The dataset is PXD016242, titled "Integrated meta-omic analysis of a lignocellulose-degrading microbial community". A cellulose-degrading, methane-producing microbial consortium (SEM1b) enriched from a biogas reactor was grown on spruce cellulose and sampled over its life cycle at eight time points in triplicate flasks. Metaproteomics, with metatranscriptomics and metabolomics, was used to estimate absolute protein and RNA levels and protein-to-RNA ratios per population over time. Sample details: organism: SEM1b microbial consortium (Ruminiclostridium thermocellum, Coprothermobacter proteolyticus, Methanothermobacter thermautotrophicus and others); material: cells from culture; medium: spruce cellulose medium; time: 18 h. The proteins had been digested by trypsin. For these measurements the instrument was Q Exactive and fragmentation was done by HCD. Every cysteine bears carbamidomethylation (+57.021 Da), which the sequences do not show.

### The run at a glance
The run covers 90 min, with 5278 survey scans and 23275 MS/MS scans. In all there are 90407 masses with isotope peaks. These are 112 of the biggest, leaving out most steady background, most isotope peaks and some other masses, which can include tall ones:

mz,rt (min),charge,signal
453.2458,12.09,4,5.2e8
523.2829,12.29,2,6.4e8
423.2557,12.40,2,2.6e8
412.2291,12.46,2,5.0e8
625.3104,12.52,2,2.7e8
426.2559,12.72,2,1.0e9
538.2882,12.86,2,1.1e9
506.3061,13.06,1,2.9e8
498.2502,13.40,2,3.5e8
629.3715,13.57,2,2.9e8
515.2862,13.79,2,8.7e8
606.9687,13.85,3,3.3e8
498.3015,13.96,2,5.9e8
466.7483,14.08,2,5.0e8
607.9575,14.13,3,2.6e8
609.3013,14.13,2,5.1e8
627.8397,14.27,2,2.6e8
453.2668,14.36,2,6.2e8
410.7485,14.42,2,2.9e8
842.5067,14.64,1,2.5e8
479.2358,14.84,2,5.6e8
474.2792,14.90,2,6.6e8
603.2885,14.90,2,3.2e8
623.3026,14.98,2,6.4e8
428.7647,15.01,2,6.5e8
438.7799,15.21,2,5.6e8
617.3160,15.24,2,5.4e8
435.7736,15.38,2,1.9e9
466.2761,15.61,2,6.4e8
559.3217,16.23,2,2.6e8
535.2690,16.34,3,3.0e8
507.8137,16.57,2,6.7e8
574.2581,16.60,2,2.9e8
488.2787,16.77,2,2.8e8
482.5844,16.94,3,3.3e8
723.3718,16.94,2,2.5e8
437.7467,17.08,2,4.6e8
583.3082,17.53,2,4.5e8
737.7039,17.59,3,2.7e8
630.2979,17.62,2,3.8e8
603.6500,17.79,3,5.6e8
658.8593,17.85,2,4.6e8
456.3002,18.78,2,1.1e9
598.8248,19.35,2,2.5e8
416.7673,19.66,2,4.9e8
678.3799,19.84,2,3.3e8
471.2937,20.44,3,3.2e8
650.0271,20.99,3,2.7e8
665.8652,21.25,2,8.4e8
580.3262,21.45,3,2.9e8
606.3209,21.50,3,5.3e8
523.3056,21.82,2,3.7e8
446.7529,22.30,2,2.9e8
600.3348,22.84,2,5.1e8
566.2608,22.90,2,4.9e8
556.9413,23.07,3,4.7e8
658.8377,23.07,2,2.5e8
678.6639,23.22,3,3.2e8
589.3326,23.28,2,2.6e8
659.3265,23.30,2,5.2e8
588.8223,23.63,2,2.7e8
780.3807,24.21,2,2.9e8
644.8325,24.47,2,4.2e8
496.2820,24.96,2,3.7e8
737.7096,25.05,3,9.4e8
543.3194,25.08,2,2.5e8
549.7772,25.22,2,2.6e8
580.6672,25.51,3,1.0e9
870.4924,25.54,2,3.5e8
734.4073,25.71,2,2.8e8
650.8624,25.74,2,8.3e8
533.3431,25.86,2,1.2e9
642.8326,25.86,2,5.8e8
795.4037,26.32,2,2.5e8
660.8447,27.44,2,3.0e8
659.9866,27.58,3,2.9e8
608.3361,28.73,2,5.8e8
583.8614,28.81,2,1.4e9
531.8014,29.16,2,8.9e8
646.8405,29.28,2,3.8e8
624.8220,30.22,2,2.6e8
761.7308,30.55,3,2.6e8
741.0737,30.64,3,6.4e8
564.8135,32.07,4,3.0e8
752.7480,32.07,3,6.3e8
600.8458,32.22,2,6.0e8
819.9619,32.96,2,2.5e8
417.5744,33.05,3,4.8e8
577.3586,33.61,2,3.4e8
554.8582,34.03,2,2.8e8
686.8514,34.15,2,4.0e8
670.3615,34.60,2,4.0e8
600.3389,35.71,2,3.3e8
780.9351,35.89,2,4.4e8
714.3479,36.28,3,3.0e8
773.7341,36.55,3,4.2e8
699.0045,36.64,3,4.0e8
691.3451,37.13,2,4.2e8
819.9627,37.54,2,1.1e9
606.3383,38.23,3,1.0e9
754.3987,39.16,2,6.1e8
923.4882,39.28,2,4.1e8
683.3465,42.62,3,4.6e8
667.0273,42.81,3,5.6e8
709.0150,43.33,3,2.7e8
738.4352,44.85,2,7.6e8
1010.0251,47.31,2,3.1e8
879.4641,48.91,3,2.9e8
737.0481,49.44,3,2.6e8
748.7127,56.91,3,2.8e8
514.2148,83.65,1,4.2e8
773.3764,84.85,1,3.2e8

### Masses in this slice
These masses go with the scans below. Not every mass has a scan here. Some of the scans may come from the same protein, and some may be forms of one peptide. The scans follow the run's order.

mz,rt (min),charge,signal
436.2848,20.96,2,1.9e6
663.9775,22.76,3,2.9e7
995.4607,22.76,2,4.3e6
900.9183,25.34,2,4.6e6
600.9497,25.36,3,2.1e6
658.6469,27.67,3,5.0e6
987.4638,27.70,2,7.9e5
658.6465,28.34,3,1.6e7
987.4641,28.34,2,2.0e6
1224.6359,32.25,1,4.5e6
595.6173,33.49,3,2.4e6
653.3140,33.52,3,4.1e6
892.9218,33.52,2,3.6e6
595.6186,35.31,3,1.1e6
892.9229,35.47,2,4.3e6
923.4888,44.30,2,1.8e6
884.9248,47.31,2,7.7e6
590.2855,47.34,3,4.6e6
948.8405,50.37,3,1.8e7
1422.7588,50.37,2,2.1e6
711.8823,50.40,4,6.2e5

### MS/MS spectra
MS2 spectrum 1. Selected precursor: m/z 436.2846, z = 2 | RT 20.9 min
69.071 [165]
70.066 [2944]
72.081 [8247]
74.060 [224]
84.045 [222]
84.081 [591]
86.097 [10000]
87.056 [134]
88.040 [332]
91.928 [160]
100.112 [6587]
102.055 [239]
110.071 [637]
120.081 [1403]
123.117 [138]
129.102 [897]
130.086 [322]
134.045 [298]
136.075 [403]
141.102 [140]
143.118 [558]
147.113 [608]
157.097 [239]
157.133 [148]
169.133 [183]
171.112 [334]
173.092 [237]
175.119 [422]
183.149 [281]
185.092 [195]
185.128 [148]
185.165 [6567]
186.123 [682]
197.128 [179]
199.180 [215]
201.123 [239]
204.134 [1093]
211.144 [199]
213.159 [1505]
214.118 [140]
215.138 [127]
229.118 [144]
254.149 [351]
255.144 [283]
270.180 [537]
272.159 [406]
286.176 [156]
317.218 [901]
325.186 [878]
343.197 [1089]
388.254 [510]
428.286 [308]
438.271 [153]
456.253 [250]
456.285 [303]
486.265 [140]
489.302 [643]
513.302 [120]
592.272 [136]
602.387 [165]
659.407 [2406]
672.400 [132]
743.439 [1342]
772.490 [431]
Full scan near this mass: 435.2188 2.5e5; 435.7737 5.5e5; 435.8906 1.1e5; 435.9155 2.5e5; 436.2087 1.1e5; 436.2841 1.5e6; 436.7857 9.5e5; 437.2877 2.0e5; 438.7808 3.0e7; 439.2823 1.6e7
Ions assigned:
72.081  immonium V
84.081  immonium K-NH3
86.097  immonium L/I
88.040  immonium D
129.102  y1-H2O
130.086  y1-NH3
143.118  IG-CO internal
147.113  y1
171.112  IG internal
185.165  a2
186.123  y2-H2O
204.134  y2
213.159  b2
270.180  VIG internal
317.218  y3
343.197  KDV internal
428.286  a4
438.271  b4-H2O
456.285  b4
513.302  y5-H2O
659.407  y6
772.490  y7
Putative peptide: VLKDVIGK
Probability correct: 85%

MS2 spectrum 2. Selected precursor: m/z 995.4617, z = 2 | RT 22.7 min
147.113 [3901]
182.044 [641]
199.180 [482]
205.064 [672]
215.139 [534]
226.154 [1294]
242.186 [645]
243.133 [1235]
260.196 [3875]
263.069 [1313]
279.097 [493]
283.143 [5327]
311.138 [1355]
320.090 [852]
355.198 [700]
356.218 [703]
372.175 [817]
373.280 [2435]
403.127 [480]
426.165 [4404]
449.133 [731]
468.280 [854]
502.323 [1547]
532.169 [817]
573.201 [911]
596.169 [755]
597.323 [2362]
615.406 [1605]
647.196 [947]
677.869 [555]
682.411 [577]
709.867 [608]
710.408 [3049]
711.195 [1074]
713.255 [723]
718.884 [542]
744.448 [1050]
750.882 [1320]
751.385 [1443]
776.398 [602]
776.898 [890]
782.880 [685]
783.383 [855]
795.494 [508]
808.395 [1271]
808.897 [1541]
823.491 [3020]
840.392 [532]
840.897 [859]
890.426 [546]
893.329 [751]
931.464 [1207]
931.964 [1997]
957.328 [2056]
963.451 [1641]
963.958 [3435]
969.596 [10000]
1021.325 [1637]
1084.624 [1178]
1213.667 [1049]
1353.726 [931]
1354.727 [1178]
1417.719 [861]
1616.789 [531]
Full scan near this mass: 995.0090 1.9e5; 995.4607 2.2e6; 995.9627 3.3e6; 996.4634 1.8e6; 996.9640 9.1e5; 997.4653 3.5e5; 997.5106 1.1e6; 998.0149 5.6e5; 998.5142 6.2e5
Ions assigned:
147.113  y1
205.064  M[Oxidation]G internal
215.139  EL-CO internal
226.154  PK internal
242.186  y2-H2O
243.133  EL internal
260.196  y2
263.069  DM[Oxidation] internal
279.097  YD internal
283.143  a2
311.138  b2
320.090  DM[Oxidation]G internal
355.198  PKE internal
356.218  LEL internal
372.175  ELE internal
373.280  y3
426.165  b3
449.133  GM[Oxidation]ED internal
468.280  PKEL internal
502.323  y4
573.201  b4
597.323  PKELE internal
615.406  y5
710.408  PKELEL internal
713.255  b6-CH4SO
744.448  y6
750.882  y13-CH4SO++
751.385  y13-CH4SO++ 13C
782.880  y13++
783.383  y13++ 13C
808.395  y14-CH4SO++
808.897  y14-CH4SO++ 13C
840.392  y14++
840.897  y14++ 13C
957.328  b8-CH4SO
969.596  y8
1021.325  b8
1084.624  y9
1213.667  y10
1353.726  y12-CH4SO
1354.727  y12-CH4SO 13C
1417.719  y12
Putative peptide: FYDM[Oxidation]GM[Oxidation]EDPKELELLK
Probability correct: 99%

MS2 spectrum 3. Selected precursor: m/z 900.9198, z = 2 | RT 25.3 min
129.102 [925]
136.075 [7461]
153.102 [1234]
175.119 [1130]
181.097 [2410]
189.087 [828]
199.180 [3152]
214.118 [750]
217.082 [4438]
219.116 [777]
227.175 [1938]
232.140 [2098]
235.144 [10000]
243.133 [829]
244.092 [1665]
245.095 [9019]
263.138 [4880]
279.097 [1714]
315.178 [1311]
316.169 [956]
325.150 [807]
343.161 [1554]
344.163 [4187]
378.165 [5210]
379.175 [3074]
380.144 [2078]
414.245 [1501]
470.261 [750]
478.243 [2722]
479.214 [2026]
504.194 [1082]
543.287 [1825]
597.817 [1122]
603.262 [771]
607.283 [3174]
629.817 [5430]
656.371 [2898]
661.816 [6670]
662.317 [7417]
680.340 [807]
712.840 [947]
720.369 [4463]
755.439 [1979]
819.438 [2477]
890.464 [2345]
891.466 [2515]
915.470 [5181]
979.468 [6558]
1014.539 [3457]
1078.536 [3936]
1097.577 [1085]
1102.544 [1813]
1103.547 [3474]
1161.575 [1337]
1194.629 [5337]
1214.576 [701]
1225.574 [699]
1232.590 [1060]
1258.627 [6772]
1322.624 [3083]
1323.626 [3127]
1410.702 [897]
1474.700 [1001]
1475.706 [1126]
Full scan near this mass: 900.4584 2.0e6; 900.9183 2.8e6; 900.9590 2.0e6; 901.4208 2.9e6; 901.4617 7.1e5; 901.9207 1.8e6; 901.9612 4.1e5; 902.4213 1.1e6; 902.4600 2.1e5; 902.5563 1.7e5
Ions assigned:
136.075  immonium Y
175.119  y1
232.140  y2
235.144  a2
263.138  b2
315.178  y3-CH4SO
344.163  PM[Oxidation]V internal
378.165  b3
379.175  y3
380.144  YDT internal
414.245  y4-CH4SO
478.243  y4
479.214  b4
504.194  PM[Oxidation]VC internal
543.287  y5-CH4SO
603.262  PM[Oxidation]VCV internal
607.283  y5
629.817  y11-CH4SO++
656.371  y6-CH4SO
661.816  y11++
662.317  y11++ 13C
720.369  y6
755.439  y7-CH4SO
819.438  y7
915.470  y8-CH4SO
979.468  y8
1014.539  y9-CH4SO
1078.536  y9
1161.575  y10-CH4SO
1225.574  y10
1258.627  y11-CH4SO
1322.624  y11
1323.626  y11 13C
1474.700  y13-CH4SO
1475.706  y13-CH4SO 13C
Putative peptide: VYDTPM[Oxidation]VCVLEVM[Oxidation]GR
Probability correct: 99%

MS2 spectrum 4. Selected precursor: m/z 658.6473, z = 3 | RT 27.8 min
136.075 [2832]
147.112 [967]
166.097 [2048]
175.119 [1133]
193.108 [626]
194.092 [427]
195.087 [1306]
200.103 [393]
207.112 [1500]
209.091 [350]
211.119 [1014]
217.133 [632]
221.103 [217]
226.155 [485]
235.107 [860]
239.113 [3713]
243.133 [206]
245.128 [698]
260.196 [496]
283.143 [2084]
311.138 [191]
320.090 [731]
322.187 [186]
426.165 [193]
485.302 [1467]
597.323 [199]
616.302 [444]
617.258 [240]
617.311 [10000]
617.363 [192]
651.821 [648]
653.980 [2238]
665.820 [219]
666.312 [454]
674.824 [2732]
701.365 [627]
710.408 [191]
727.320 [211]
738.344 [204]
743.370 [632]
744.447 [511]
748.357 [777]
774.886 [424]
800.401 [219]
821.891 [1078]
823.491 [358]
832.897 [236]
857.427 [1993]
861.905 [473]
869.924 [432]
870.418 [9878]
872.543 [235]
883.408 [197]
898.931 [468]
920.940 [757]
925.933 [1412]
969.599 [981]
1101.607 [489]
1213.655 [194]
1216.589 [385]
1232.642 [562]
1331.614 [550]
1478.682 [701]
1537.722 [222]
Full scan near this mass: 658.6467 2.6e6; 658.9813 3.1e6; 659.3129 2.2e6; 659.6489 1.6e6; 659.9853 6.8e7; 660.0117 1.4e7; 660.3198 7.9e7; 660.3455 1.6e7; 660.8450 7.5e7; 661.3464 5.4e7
Against scan 2, the neutral mass is about 15.99 Da lighter. The peaks in common include scan 2's b2, b3, y1, y2, y6, y8 and y10. Moved by the same mass, divided by the ion's charge: scan 2's y13++ to 774.886.
Ions assigned:
136.075  immonium Y
147.112  y1
260.196  y2
283.143  a2
311.138  b2
426.165  b3
485.302  y8++
701.365  y12++
744.447  y6
774.886  y13++
872.543  y7
969.599  y8
1213.655  y10
Putative peptide: FYDM[Oxidation]GMEDPKELELLK
Probability correct: 90%
Alternatives: FYDMGM[Oxidation]EDPKELELLK, probability 10%

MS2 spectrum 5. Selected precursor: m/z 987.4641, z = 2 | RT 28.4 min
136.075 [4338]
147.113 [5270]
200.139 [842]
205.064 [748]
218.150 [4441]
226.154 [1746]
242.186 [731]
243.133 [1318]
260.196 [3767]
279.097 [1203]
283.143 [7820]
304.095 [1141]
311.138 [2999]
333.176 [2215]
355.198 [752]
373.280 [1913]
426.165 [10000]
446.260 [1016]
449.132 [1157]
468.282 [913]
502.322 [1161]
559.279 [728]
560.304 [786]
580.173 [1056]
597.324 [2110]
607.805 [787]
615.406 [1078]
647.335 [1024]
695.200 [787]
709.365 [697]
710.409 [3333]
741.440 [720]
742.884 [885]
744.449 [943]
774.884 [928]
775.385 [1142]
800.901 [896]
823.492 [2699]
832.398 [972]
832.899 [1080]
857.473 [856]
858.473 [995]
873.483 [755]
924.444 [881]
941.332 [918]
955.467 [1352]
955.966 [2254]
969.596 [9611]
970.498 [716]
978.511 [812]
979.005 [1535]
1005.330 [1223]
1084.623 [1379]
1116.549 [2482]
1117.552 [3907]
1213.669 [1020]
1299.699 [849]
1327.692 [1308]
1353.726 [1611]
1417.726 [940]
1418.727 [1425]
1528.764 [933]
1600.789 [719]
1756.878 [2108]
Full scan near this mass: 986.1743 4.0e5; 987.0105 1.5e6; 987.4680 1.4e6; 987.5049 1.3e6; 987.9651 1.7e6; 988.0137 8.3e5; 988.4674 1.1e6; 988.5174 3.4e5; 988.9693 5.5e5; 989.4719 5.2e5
The same neutral mass as scan 4, in a different charge state. A modification may sit on another residue here, which would move the fragments between the two sites. Shared peaks include that scan's b2, b3, y1, y2, y6, y8, y10 and y13++.
Ions assigned:
136.075  immonium Y
147.113  y1
205.064  GM[Oxidation] internal
226.154  PK internal
242.186  y2-H2O
243.133  EL internal
260.196  y2
279.097  YD internal
283.143  a2
304.095  DMG internal
311.138  b2
355.198  PKE internal
373.280  y3
426.165  b3
449.132  GM[Oxidation]ED internal
468.282  PKEL internal
502.322  y4
597.324  PKELE internal
615.406  y5
709.365  y12++
710.409  PKELEL internal
742.884  y13-CH4SO++
744.449  y6
774.884  y13++
775.385  y13++ 13C
832.398  y14++
832.899  y14++ 13C
941.332  b8-CH4SO
955.467  parent-CH4SO++
955.966  parent-CH4SO++ 13C
969.596  y8
1005.330  b8
1084.623  y9
1213.669  y10
1353.726  y12-CH4SO
1417.726  y12
1418.727  y12 13C
Putative peptide: FYDMGM[Oxidation]EDPKELELLK
Probability correct: 99%

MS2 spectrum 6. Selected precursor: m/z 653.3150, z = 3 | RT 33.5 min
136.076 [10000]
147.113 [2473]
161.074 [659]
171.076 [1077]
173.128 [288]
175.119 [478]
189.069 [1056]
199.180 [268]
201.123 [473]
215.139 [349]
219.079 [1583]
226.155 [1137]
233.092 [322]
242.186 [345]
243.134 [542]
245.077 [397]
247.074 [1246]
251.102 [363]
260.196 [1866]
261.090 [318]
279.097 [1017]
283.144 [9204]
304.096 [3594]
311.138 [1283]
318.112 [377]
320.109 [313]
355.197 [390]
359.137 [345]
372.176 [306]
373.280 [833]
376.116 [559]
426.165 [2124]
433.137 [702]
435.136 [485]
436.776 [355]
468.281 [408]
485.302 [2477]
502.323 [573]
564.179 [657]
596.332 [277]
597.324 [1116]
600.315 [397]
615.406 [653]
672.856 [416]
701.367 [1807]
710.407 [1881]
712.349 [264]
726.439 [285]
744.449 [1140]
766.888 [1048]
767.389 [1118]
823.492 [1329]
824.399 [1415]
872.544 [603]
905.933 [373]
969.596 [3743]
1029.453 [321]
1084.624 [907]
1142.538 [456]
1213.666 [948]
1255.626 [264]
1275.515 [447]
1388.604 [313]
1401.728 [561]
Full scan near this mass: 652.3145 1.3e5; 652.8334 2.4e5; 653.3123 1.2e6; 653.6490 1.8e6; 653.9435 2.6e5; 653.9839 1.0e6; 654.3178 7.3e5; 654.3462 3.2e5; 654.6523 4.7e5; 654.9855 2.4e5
Compared with scan 5, the neutral mass is about 15.99 Da lighter. Shared peaks include scan 5's y2, y3, y4, y5, y6, y8, y9 and y10. Shifted by that mass, divided by the ion's charge: scan 5's y12 to 1401.728, y12++ to 701.367, y13++ to 766.888, y14++ to 824.399.
Ions assigned:
136.076  immonium Y
147.113  y1
161.074  MG-CO internal
189.069  MG internal
215.139  EL-CO internal
219.079  DM-CO internal
226.155  PK internal
242.186  y2-H2O
243.134  EL internal
245.077  ED internal
247.074  DM internal
251.102  YD-CO internal
260.196  y2
261.090  ME internal
279.097  YD internal
283.144  a2
304.096  DMG internal
311.138  b2
318.112  GME internal
320.109  MGM internal
355.197  PKE internal
372.176  ELE internal
373.280  y3
376.116  MED internal
426.165  b3
433.137  GMED internal
435.136  DMGM internal
436.776  y7++
468.281  PKEL internal
485.302  y8++
502.323  y4
597.324  PKELE internal
615.406  y5
672.856  y11++
701.367  y12++
710.407  PKELEL internal
726.439  y6-H2O
744.449  y6
766.888  y13++
767.389  y13++ 13C
824.399  y14++
872.544  y7
905.933  y15++
969.596  y8
1084.624  y9
1213.666  y10
1401.728  y12
Putative peptide: FYDMGMEDPKELELLK
Probability correct: 99%

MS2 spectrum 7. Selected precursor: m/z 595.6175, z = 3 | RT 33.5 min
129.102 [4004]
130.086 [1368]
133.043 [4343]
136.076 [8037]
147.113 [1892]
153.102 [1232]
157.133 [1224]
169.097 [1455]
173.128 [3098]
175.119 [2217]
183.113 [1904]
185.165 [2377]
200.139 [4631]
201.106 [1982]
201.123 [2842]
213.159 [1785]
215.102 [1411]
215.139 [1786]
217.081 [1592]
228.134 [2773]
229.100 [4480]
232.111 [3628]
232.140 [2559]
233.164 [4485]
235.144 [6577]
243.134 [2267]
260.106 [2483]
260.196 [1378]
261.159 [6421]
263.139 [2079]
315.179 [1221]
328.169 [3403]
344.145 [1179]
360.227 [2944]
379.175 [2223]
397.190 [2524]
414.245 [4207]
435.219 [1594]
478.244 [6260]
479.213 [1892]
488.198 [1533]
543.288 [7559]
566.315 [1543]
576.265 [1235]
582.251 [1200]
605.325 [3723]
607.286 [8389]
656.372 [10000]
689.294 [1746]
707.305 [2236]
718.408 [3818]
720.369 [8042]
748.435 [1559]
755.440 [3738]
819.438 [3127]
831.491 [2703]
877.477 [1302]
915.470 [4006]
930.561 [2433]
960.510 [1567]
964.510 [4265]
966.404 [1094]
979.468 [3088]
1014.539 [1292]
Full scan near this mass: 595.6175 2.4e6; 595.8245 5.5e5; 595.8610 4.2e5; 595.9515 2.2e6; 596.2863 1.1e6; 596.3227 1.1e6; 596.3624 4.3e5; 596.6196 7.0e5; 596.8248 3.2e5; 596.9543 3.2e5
Relative to scan 3, the neutral mass is about 15.99 Da lighter. Recurring here: that scan's y1, y2, y3, y4, y5, y6, y7 and y8.
Ions assigned:
133.043  immonium C(cam)
136.076  immonium Y
175.119  y1
232.140  y2
235.144  a2
263.139  b2
315.179  y3-CH4SO
328.169  PMV internal
379.175  y3
414.245  y4-CH4SO
478.244  y4
479.213  b4
488.198  PMVC internal
543.288  y5-CH4SO
576.265  b5
607.286  y5
656.372  y6-CH4SO
689.294  b6-H2O
707.305  b6
720.369  y6
755.440  y7-CH4SO
819.438  y7
915.470  y8-CH4SO
966.404  b8
979.468  y8
1014.539  y9-CH4SO
Putative peptide: VYDTPMVCVLEVM[Oxidation]GR
Probability correct: 99%

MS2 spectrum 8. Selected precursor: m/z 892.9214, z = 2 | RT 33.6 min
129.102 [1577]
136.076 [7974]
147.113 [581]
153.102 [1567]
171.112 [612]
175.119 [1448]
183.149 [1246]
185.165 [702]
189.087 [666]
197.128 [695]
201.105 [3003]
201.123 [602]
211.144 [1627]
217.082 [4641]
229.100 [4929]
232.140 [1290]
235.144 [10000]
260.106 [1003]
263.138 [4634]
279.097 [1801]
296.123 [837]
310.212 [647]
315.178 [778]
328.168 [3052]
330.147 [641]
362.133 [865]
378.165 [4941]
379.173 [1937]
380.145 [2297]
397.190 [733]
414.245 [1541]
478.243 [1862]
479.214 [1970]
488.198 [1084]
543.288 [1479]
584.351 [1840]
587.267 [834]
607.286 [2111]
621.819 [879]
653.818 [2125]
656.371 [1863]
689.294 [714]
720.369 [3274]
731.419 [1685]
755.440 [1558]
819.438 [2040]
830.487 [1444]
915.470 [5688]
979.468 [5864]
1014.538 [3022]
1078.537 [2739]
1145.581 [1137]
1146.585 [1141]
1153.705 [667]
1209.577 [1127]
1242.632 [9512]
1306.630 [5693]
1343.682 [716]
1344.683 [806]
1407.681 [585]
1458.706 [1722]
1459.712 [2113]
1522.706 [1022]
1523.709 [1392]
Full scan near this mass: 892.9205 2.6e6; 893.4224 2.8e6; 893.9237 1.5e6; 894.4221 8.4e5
Same neutral mass as scan 7, in a different charge state and at about the same time. Shared peaks include that scan's y1, y2, y3, y4, y5, y6, y7 and y8.
Ions assigned:
136.076  immonium Y
175.119  y1
189.087  DT-CO internal
201.105  PM-CO internal
217.082  DT internal
229.100  PM internal
232.140  y2
235.144  a2
260.106  VC internal
263.138  b2
279.097  YD internal
315.178  y3-CH4SO
328.168  PMV internal
330.147  TPM internal
362.133  YDT-H2O internal
378.165  b3
379.173  y3
380.145  YDT internal
414.245  y4-CH4SO
478.243  y4
479.214  b4
488.198  PMVC internal
543.288  y5-CH4SO
587.267  PMVCV internal
607.286  y5
621.819  y11-CH4SO++
653.818  y11++
656.371  y6-CH4SO
689.294  b6-H2O
720.369  y6
755.440  y7-CH4SO
819.438  y7
915.470  y8-CH4SO
979.468  y8
1014.538  y9-CH4SO
1078.537  y9
1145.581  y10-CH4SO
1146.585  y10-CH4SO 13C
1209.577  y10
1242.632  y11-CH4SO
1306.630  y11
1343.682  y12-CH4SO
1344.683  y12-CH4SO 13C
1407.681  y12
1458.706  y13-CH4SO
1459.712  y13-CH4SO 13C
1522.706  y13
1523.709  y13 13C
Putative peptide: VYDTPMVCVLEVM[Oxidation]GR
Probability correct: 99%

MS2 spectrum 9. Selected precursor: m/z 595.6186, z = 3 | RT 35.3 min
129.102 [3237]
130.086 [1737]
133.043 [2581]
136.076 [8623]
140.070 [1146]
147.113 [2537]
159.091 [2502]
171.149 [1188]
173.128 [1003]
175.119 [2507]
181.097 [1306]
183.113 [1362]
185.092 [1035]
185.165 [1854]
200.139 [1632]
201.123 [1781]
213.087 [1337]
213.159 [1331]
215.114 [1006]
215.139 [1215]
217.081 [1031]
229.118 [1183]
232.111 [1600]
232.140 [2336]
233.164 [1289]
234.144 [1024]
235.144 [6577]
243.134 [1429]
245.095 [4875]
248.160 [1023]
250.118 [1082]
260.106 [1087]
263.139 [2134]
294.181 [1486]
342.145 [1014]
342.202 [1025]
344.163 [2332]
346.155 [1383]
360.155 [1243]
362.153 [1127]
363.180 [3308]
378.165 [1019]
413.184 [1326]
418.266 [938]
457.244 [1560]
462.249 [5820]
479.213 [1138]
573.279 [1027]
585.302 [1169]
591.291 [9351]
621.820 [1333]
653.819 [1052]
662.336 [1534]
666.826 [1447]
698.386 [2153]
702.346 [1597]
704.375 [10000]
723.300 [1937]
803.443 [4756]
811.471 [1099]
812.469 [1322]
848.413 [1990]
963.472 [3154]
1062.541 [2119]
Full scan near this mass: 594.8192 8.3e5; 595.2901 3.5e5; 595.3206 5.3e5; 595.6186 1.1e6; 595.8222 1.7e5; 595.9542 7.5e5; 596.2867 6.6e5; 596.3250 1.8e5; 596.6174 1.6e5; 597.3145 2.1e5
Same precursor as scan 7, but 2 min later. A modification may sit on another residue here, which would move the fragments between the two sites. Recurring here: that scan's b2, b4, y1 and y2.
Ions assigned:
133.043  immonium C(cam)
136.076  immonium Y
175.119  y1
185.165  VL-CO internal
201.123  EV-CO internal
213.159  VL internal
215.114  y2-NH3
215.139  LE-CO internal
217.081  DT internal
229.118  EV internal
232.111  VC-CO internal
232.140  y2
235.144  a2
243.134  LE internal
245.095  PM[Oxidation] internal
260.106  VC internal
263.139  b2
342.202  VLE internal
344.163  PM[Oxidation]V internal
346.155  y3-NH3
360.155  b3-H2O
363.180  y3
378.165  b3
462.249  y4
479.213  b4
573.279  y5-H2O
591.291  y5
621.820  y11-CH4SO++
653.819  y11++
704.375  y6
723.300  b6
803.443  y7
963.472  y8
1062.541  y9
Putative peptide: VYDTPM[Oxidation]VCVLEVMGR
Probability correct: 99%

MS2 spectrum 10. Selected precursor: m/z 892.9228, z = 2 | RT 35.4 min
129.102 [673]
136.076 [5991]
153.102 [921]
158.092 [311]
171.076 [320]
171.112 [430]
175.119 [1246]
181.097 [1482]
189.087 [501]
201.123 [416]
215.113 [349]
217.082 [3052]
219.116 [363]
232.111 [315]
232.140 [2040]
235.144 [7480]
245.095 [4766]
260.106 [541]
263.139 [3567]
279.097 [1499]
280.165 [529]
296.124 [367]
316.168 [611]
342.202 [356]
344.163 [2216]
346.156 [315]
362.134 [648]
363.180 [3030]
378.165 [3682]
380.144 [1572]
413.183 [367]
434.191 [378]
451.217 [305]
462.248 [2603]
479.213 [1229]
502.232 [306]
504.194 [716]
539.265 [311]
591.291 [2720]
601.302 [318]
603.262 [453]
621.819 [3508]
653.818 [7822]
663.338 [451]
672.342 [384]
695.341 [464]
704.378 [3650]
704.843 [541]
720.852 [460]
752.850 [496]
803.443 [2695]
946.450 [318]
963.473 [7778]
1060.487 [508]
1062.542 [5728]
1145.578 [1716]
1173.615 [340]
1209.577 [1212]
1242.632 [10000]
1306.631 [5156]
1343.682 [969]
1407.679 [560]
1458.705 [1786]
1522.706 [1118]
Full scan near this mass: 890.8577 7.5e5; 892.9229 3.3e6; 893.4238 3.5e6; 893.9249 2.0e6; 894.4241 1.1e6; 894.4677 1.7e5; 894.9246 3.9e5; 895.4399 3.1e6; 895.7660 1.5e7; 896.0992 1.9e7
Same neutral mass as scan 7, at another charge, but 2 min later. A modification may sit on another residue here, which would move the fragments between the two sites. The peaks in common include that scan's b2, b4, y1 and y2.
Ions assigned:
136.076  immonium Y
158.092  y1-NH3
175.119  y1
189.087  DT-CO internal
215.113  y2-NH3
217.082  DT internal
232.111  VC-CO internal
232.140  y2
235.144  a2
245.095  PM[Oxidation] internal
260.106  VC internal
263.139  b2
279.097  YD internal
342.202  VLE internal
344.163  PM[Oxidation]V internal
346.156  y3-NH3
362.134  YDT-H2O internal
363.180  y3
378.165  b3
380.144  YDT internal
451.217  a4
462.248  y4
479.213  b4
502.232  CVLE internal
504.194  PM[Oxidation]VC internal
591.291  y5
603.262  PM[Oxidation]VCV internal
621.819  y11-CH4SO++
653.818  y11++
695.341  y12-H2O++
704.378  y6
752.850  y13-H2O++
803.443  y7
946.450  y8-NH3
963.473  y8
1062.542  y9
1145.578  y10-CH4SO
1209.577  y10
1242.632  y11-CH4SO
1306.631  y11
1343.682  y12-CH4SO
1407.679  y12
1458.705  y13-CH4SO
1522.706  y13
Putative peptide: VYDTPM[Oxidation]VCVLEVMGR
Probability correct: 99%

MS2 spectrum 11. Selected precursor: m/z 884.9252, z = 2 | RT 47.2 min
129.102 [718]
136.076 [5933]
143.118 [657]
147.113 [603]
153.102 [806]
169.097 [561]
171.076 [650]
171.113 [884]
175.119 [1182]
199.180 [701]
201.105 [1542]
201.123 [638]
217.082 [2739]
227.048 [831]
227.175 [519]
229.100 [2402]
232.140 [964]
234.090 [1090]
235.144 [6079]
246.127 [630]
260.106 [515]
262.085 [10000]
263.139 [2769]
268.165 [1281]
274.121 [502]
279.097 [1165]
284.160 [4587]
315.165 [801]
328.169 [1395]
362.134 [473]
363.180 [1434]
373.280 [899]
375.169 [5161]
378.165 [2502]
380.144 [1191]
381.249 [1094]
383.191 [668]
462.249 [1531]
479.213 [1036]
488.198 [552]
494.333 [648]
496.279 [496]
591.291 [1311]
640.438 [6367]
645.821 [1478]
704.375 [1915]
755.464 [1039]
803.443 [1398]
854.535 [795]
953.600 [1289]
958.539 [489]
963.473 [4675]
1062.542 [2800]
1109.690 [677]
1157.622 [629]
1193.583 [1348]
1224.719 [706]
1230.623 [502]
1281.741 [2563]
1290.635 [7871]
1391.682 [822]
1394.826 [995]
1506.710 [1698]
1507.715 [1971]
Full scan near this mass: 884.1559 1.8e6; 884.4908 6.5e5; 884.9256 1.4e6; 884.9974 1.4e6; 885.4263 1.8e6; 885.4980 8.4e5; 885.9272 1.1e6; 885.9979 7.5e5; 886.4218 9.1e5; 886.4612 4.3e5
Against scan 8, the neutral mass is about 15.99 Da lighter. Shared peaks include that scan's b2, b3, b4, y1 and y2. Moved by the same mass: scan 8's y3 to 363.180, y4 to 462.249, y5 to 591.291, y6 to 704.375, y7 to 803.443.
Ions assigned:
136.076  immonium Y
175.119  y1
201.105  PM-CO internal
217.082  DT internal
229.100  PM internal
232.140  y2
235.144  a2
260.106  VC internal
263.139  b2
279.097  YD internal
328.169  PMV internal
362.134  YDT-H2O internal
363.180  y3
378.165  b3
380.144  YDT internal
462.249  y4
479.213  b4
488.198  PMVC internal
591.291  y5
645.821  y11++
704.375  y6
803.443  y7
963.473  y8
1062.542  y9
1193.583  y10
1290.635  y11
1391.682  y12
1506.710  y13
1507.715  y13 13C
Putative peptide: VYDTPMVCVLEVMGR
Probability correct: 99%

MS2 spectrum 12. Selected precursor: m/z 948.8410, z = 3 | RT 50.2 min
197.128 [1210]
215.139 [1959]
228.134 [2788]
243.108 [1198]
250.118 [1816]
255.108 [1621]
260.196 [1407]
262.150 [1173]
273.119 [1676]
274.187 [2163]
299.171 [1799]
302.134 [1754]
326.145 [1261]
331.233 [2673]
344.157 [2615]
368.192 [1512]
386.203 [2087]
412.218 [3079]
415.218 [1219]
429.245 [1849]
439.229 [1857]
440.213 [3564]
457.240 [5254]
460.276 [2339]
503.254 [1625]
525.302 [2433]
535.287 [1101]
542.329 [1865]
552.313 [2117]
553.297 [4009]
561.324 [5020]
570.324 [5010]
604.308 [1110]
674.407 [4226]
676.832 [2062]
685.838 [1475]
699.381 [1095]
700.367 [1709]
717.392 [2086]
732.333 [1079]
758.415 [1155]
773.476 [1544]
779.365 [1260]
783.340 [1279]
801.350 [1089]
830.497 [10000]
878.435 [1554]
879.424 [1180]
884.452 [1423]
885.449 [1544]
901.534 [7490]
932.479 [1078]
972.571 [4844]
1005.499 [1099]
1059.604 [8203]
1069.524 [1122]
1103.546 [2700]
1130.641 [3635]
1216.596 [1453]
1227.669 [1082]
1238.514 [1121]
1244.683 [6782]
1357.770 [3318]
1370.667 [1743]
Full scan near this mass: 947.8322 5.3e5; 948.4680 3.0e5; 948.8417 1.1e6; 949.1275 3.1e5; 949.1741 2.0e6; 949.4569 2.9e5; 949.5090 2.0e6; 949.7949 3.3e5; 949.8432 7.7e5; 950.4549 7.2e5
Ions assigned:
197.128  IT-H2O internal
215.139  IT internal
228.134  IN internal
255.108  GQS-H2O internal
260.196  y2
273.119  GQS internal
299.171  INA internal
302.134  TEA internal
331.233  y3
344.157  NASA internal
386.203  INAS internal
415.218  ITEA internal
460.276  y4
561.324  y5
674.407  y6
773.476  y7
830.497  y8
884.452  b9-NH3
885.449  b9-NH3 13C
901.534  y9
972.571  y10
1059.604  y11
1130.641  y12
1244.683  y13
1357.770  y14
1370.667  b15-NH3
Putative peptide: LVGN[Deamidated]AIFGQSGGPTSVINASAAGVITEALK as its M+1 isotope
Probability correct: 75%
Alternatives: LVGNAIFGQ[Deamidated]SGGPTSVINASAAGVITEALK as its M+1 isotope, probability 15%

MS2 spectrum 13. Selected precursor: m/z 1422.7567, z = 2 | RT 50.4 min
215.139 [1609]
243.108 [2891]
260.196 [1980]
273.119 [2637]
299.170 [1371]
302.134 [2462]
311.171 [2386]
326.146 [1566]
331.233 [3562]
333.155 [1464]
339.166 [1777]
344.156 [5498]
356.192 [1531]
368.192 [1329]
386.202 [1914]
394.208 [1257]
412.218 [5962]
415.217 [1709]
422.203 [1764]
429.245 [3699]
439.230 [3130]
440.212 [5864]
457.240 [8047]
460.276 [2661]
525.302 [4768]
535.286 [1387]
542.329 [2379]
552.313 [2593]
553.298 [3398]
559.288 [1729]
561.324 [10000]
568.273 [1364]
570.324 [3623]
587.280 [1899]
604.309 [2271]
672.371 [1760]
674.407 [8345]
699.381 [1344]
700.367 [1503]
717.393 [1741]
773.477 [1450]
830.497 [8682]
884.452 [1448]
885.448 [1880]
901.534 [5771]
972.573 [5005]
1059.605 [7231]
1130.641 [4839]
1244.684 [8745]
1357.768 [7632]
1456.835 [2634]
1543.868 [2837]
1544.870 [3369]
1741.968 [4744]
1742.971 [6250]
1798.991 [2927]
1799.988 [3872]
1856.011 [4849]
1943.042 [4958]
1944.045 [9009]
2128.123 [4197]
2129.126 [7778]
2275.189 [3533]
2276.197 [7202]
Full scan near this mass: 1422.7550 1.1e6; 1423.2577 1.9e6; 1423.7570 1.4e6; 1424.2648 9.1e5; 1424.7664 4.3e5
Ions assigned:
215.139  IT internal
260.196  y2
273.119  GQS internal
299.170  INA internal
302.134  TEA internal
331.233  y3
333.155  FGQ internal
344.156  NASA internal
386.202  INAS internal
415.217  ITEA internal
460.276  y4
561.324  y5
674.407  y6
773.477  y7
830.497  y8
884.452  b9-NH3
885.448  b9-NH3 13C
901.534  y9
972.573  y10
1059.605  y11
1130.641  y12
1244.684  y13
1357.768  y14
1456.835  y15
1543.868  y16
1544.870  y16 13C
1741.968  y18
1742.971  y18 13C
1798.991  y19
1799.988  y19 13C
1856.011  y20
1943.042  y21
1944.045  y21 13C
2128.123  y23
2129.126  y23 13C
2275.189  y24
2276.197  y24 13C
Putative peptide: LVGN[Deamidated]AIFGQSGGPTSVINASAAGVITEALK as its M+1 isotope
Probability correct: 85%

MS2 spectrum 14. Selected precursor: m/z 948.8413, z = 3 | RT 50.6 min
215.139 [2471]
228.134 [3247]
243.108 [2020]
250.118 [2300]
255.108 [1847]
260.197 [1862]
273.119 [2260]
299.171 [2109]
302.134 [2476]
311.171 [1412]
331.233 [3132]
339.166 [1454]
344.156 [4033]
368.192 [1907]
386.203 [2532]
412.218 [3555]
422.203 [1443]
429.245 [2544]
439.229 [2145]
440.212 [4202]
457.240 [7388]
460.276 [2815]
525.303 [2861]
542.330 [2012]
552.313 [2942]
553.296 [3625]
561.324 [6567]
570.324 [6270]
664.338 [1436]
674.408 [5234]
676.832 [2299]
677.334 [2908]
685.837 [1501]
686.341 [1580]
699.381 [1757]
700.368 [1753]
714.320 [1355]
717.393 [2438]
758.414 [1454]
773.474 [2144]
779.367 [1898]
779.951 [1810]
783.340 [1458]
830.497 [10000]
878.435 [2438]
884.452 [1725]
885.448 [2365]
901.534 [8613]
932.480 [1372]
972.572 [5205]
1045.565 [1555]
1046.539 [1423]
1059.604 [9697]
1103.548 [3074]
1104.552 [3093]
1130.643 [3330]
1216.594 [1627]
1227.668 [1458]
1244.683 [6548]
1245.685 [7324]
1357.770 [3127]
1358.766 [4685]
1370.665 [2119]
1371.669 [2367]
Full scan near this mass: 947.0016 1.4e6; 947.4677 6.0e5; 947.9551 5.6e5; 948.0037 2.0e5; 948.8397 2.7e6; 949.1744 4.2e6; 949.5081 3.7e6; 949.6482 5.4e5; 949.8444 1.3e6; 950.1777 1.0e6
Ions assigned:
228.134  AGV internal
255.108  GQS-H2O internal
260.197  y2
273.119  GQS internal
299.171  INA internal
302.134  TEA internal
331.233  y3
344.156  NASA internal
386.203  INAS internal
460.276  y4
561.324  y5
674.408  y6
773.474  y7
830.497  y8
884.452  b9-NH3
885.448  b9-NH3 13C
901.534  y9
972.572  y10
1059.604  y11
1130.643  y12
1244.683  y13
1245.685  y13 13C
1357.770  y14
1358.766  y14 13C
1370.665  b15-NH3
1371.669  b15-NH3 13C
Putative peptide: LVGN[Deamidated]AIFGQSGGPTSVINASAAGVITEALK as its M+1 isotope
Probability correct: 70%
Alternatives: LVGNAIFGQ[Deamidated]SGGPTSVINASAAGVITEALK as its M+1 isotope, probability 15%

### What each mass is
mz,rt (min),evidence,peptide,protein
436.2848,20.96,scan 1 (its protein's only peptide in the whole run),VLKDVIGK,rpoC (rests on one peptide)
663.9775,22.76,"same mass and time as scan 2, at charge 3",FYDM[Oxidation]GM[Oxidation]EDPKELELLK,pfp
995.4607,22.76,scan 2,FYDM[Oxidation]GM[Oxidation]EDPKELELLK,pfp
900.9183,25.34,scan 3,VYDTPM[Oxidation]VCVLEVM[Oxidation]GR,pfp
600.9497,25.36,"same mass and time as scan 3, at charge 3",VYDTPM[Oxidation]VCVLEVM[Oxidation]GR,pfp
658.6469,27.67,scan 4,FYDM[Oxidation]GMEDPKELELLK (site uncertain),pfp
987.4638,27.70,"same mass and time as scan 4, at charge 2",FYDM[Oxidation]GMEDPKELELLK (site uncertain),pfp
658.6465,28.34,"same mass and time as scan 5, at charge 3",FYDMGM[Oxidation]EDPKELELLK,pfp
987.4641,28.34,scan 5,FYDMGM[Oxidation]EDPKELELLK,pfp
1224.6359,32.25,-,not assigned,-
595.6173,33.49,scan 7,VYDTPMVCVLEVM[Oxidation]GR,pfp
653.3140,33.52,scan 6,FYDMGMEDPKELELLK,pfp
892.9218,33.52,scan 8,VYDTPMVCVLEVM[Oxidation]GR,pfp
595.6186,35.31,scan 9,VYDTPM[Oxidation]VCVLEVMGR,pfp
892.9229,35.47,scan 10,VYDTPM[Oxidation]VCVLEVMGR,pfp
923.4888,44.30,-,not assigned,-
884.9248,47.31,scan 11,VYDTPMVCVLEVMGR,pfp
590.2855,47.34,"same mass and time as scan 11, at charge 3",VYDTPMVCVLEVMGR,pfp
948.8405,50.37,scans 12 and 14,LVGN[Deamidated]AIFGQSGGPTSVINASAAGVITEALK as its M+1 isotope (uncertain),pfp
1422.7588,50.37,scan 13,LVGN[Deamidated]AIFGQSGGPTSVINASAAGVITEALK as its M+1 isotope,pfp
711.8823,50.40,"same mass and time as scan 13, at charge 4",LVGN[Deamidated]AIFGQSGGPTSVINASAAGVITEALK as its M+1 isotope,pfp

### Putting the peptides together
- Scans 2, 3, 4, 5, 6, 7, 8, 9, 10, 11, 12, 13 and 14: 3 peptides of Pyrophosphate--fructose 6-phosphate 1-phosphotransferase (pfp, L7VQ55, Thermoclostridium stercorarium). These scans cover residues 4-33, 55-70 and 177-191 of its 416 residues.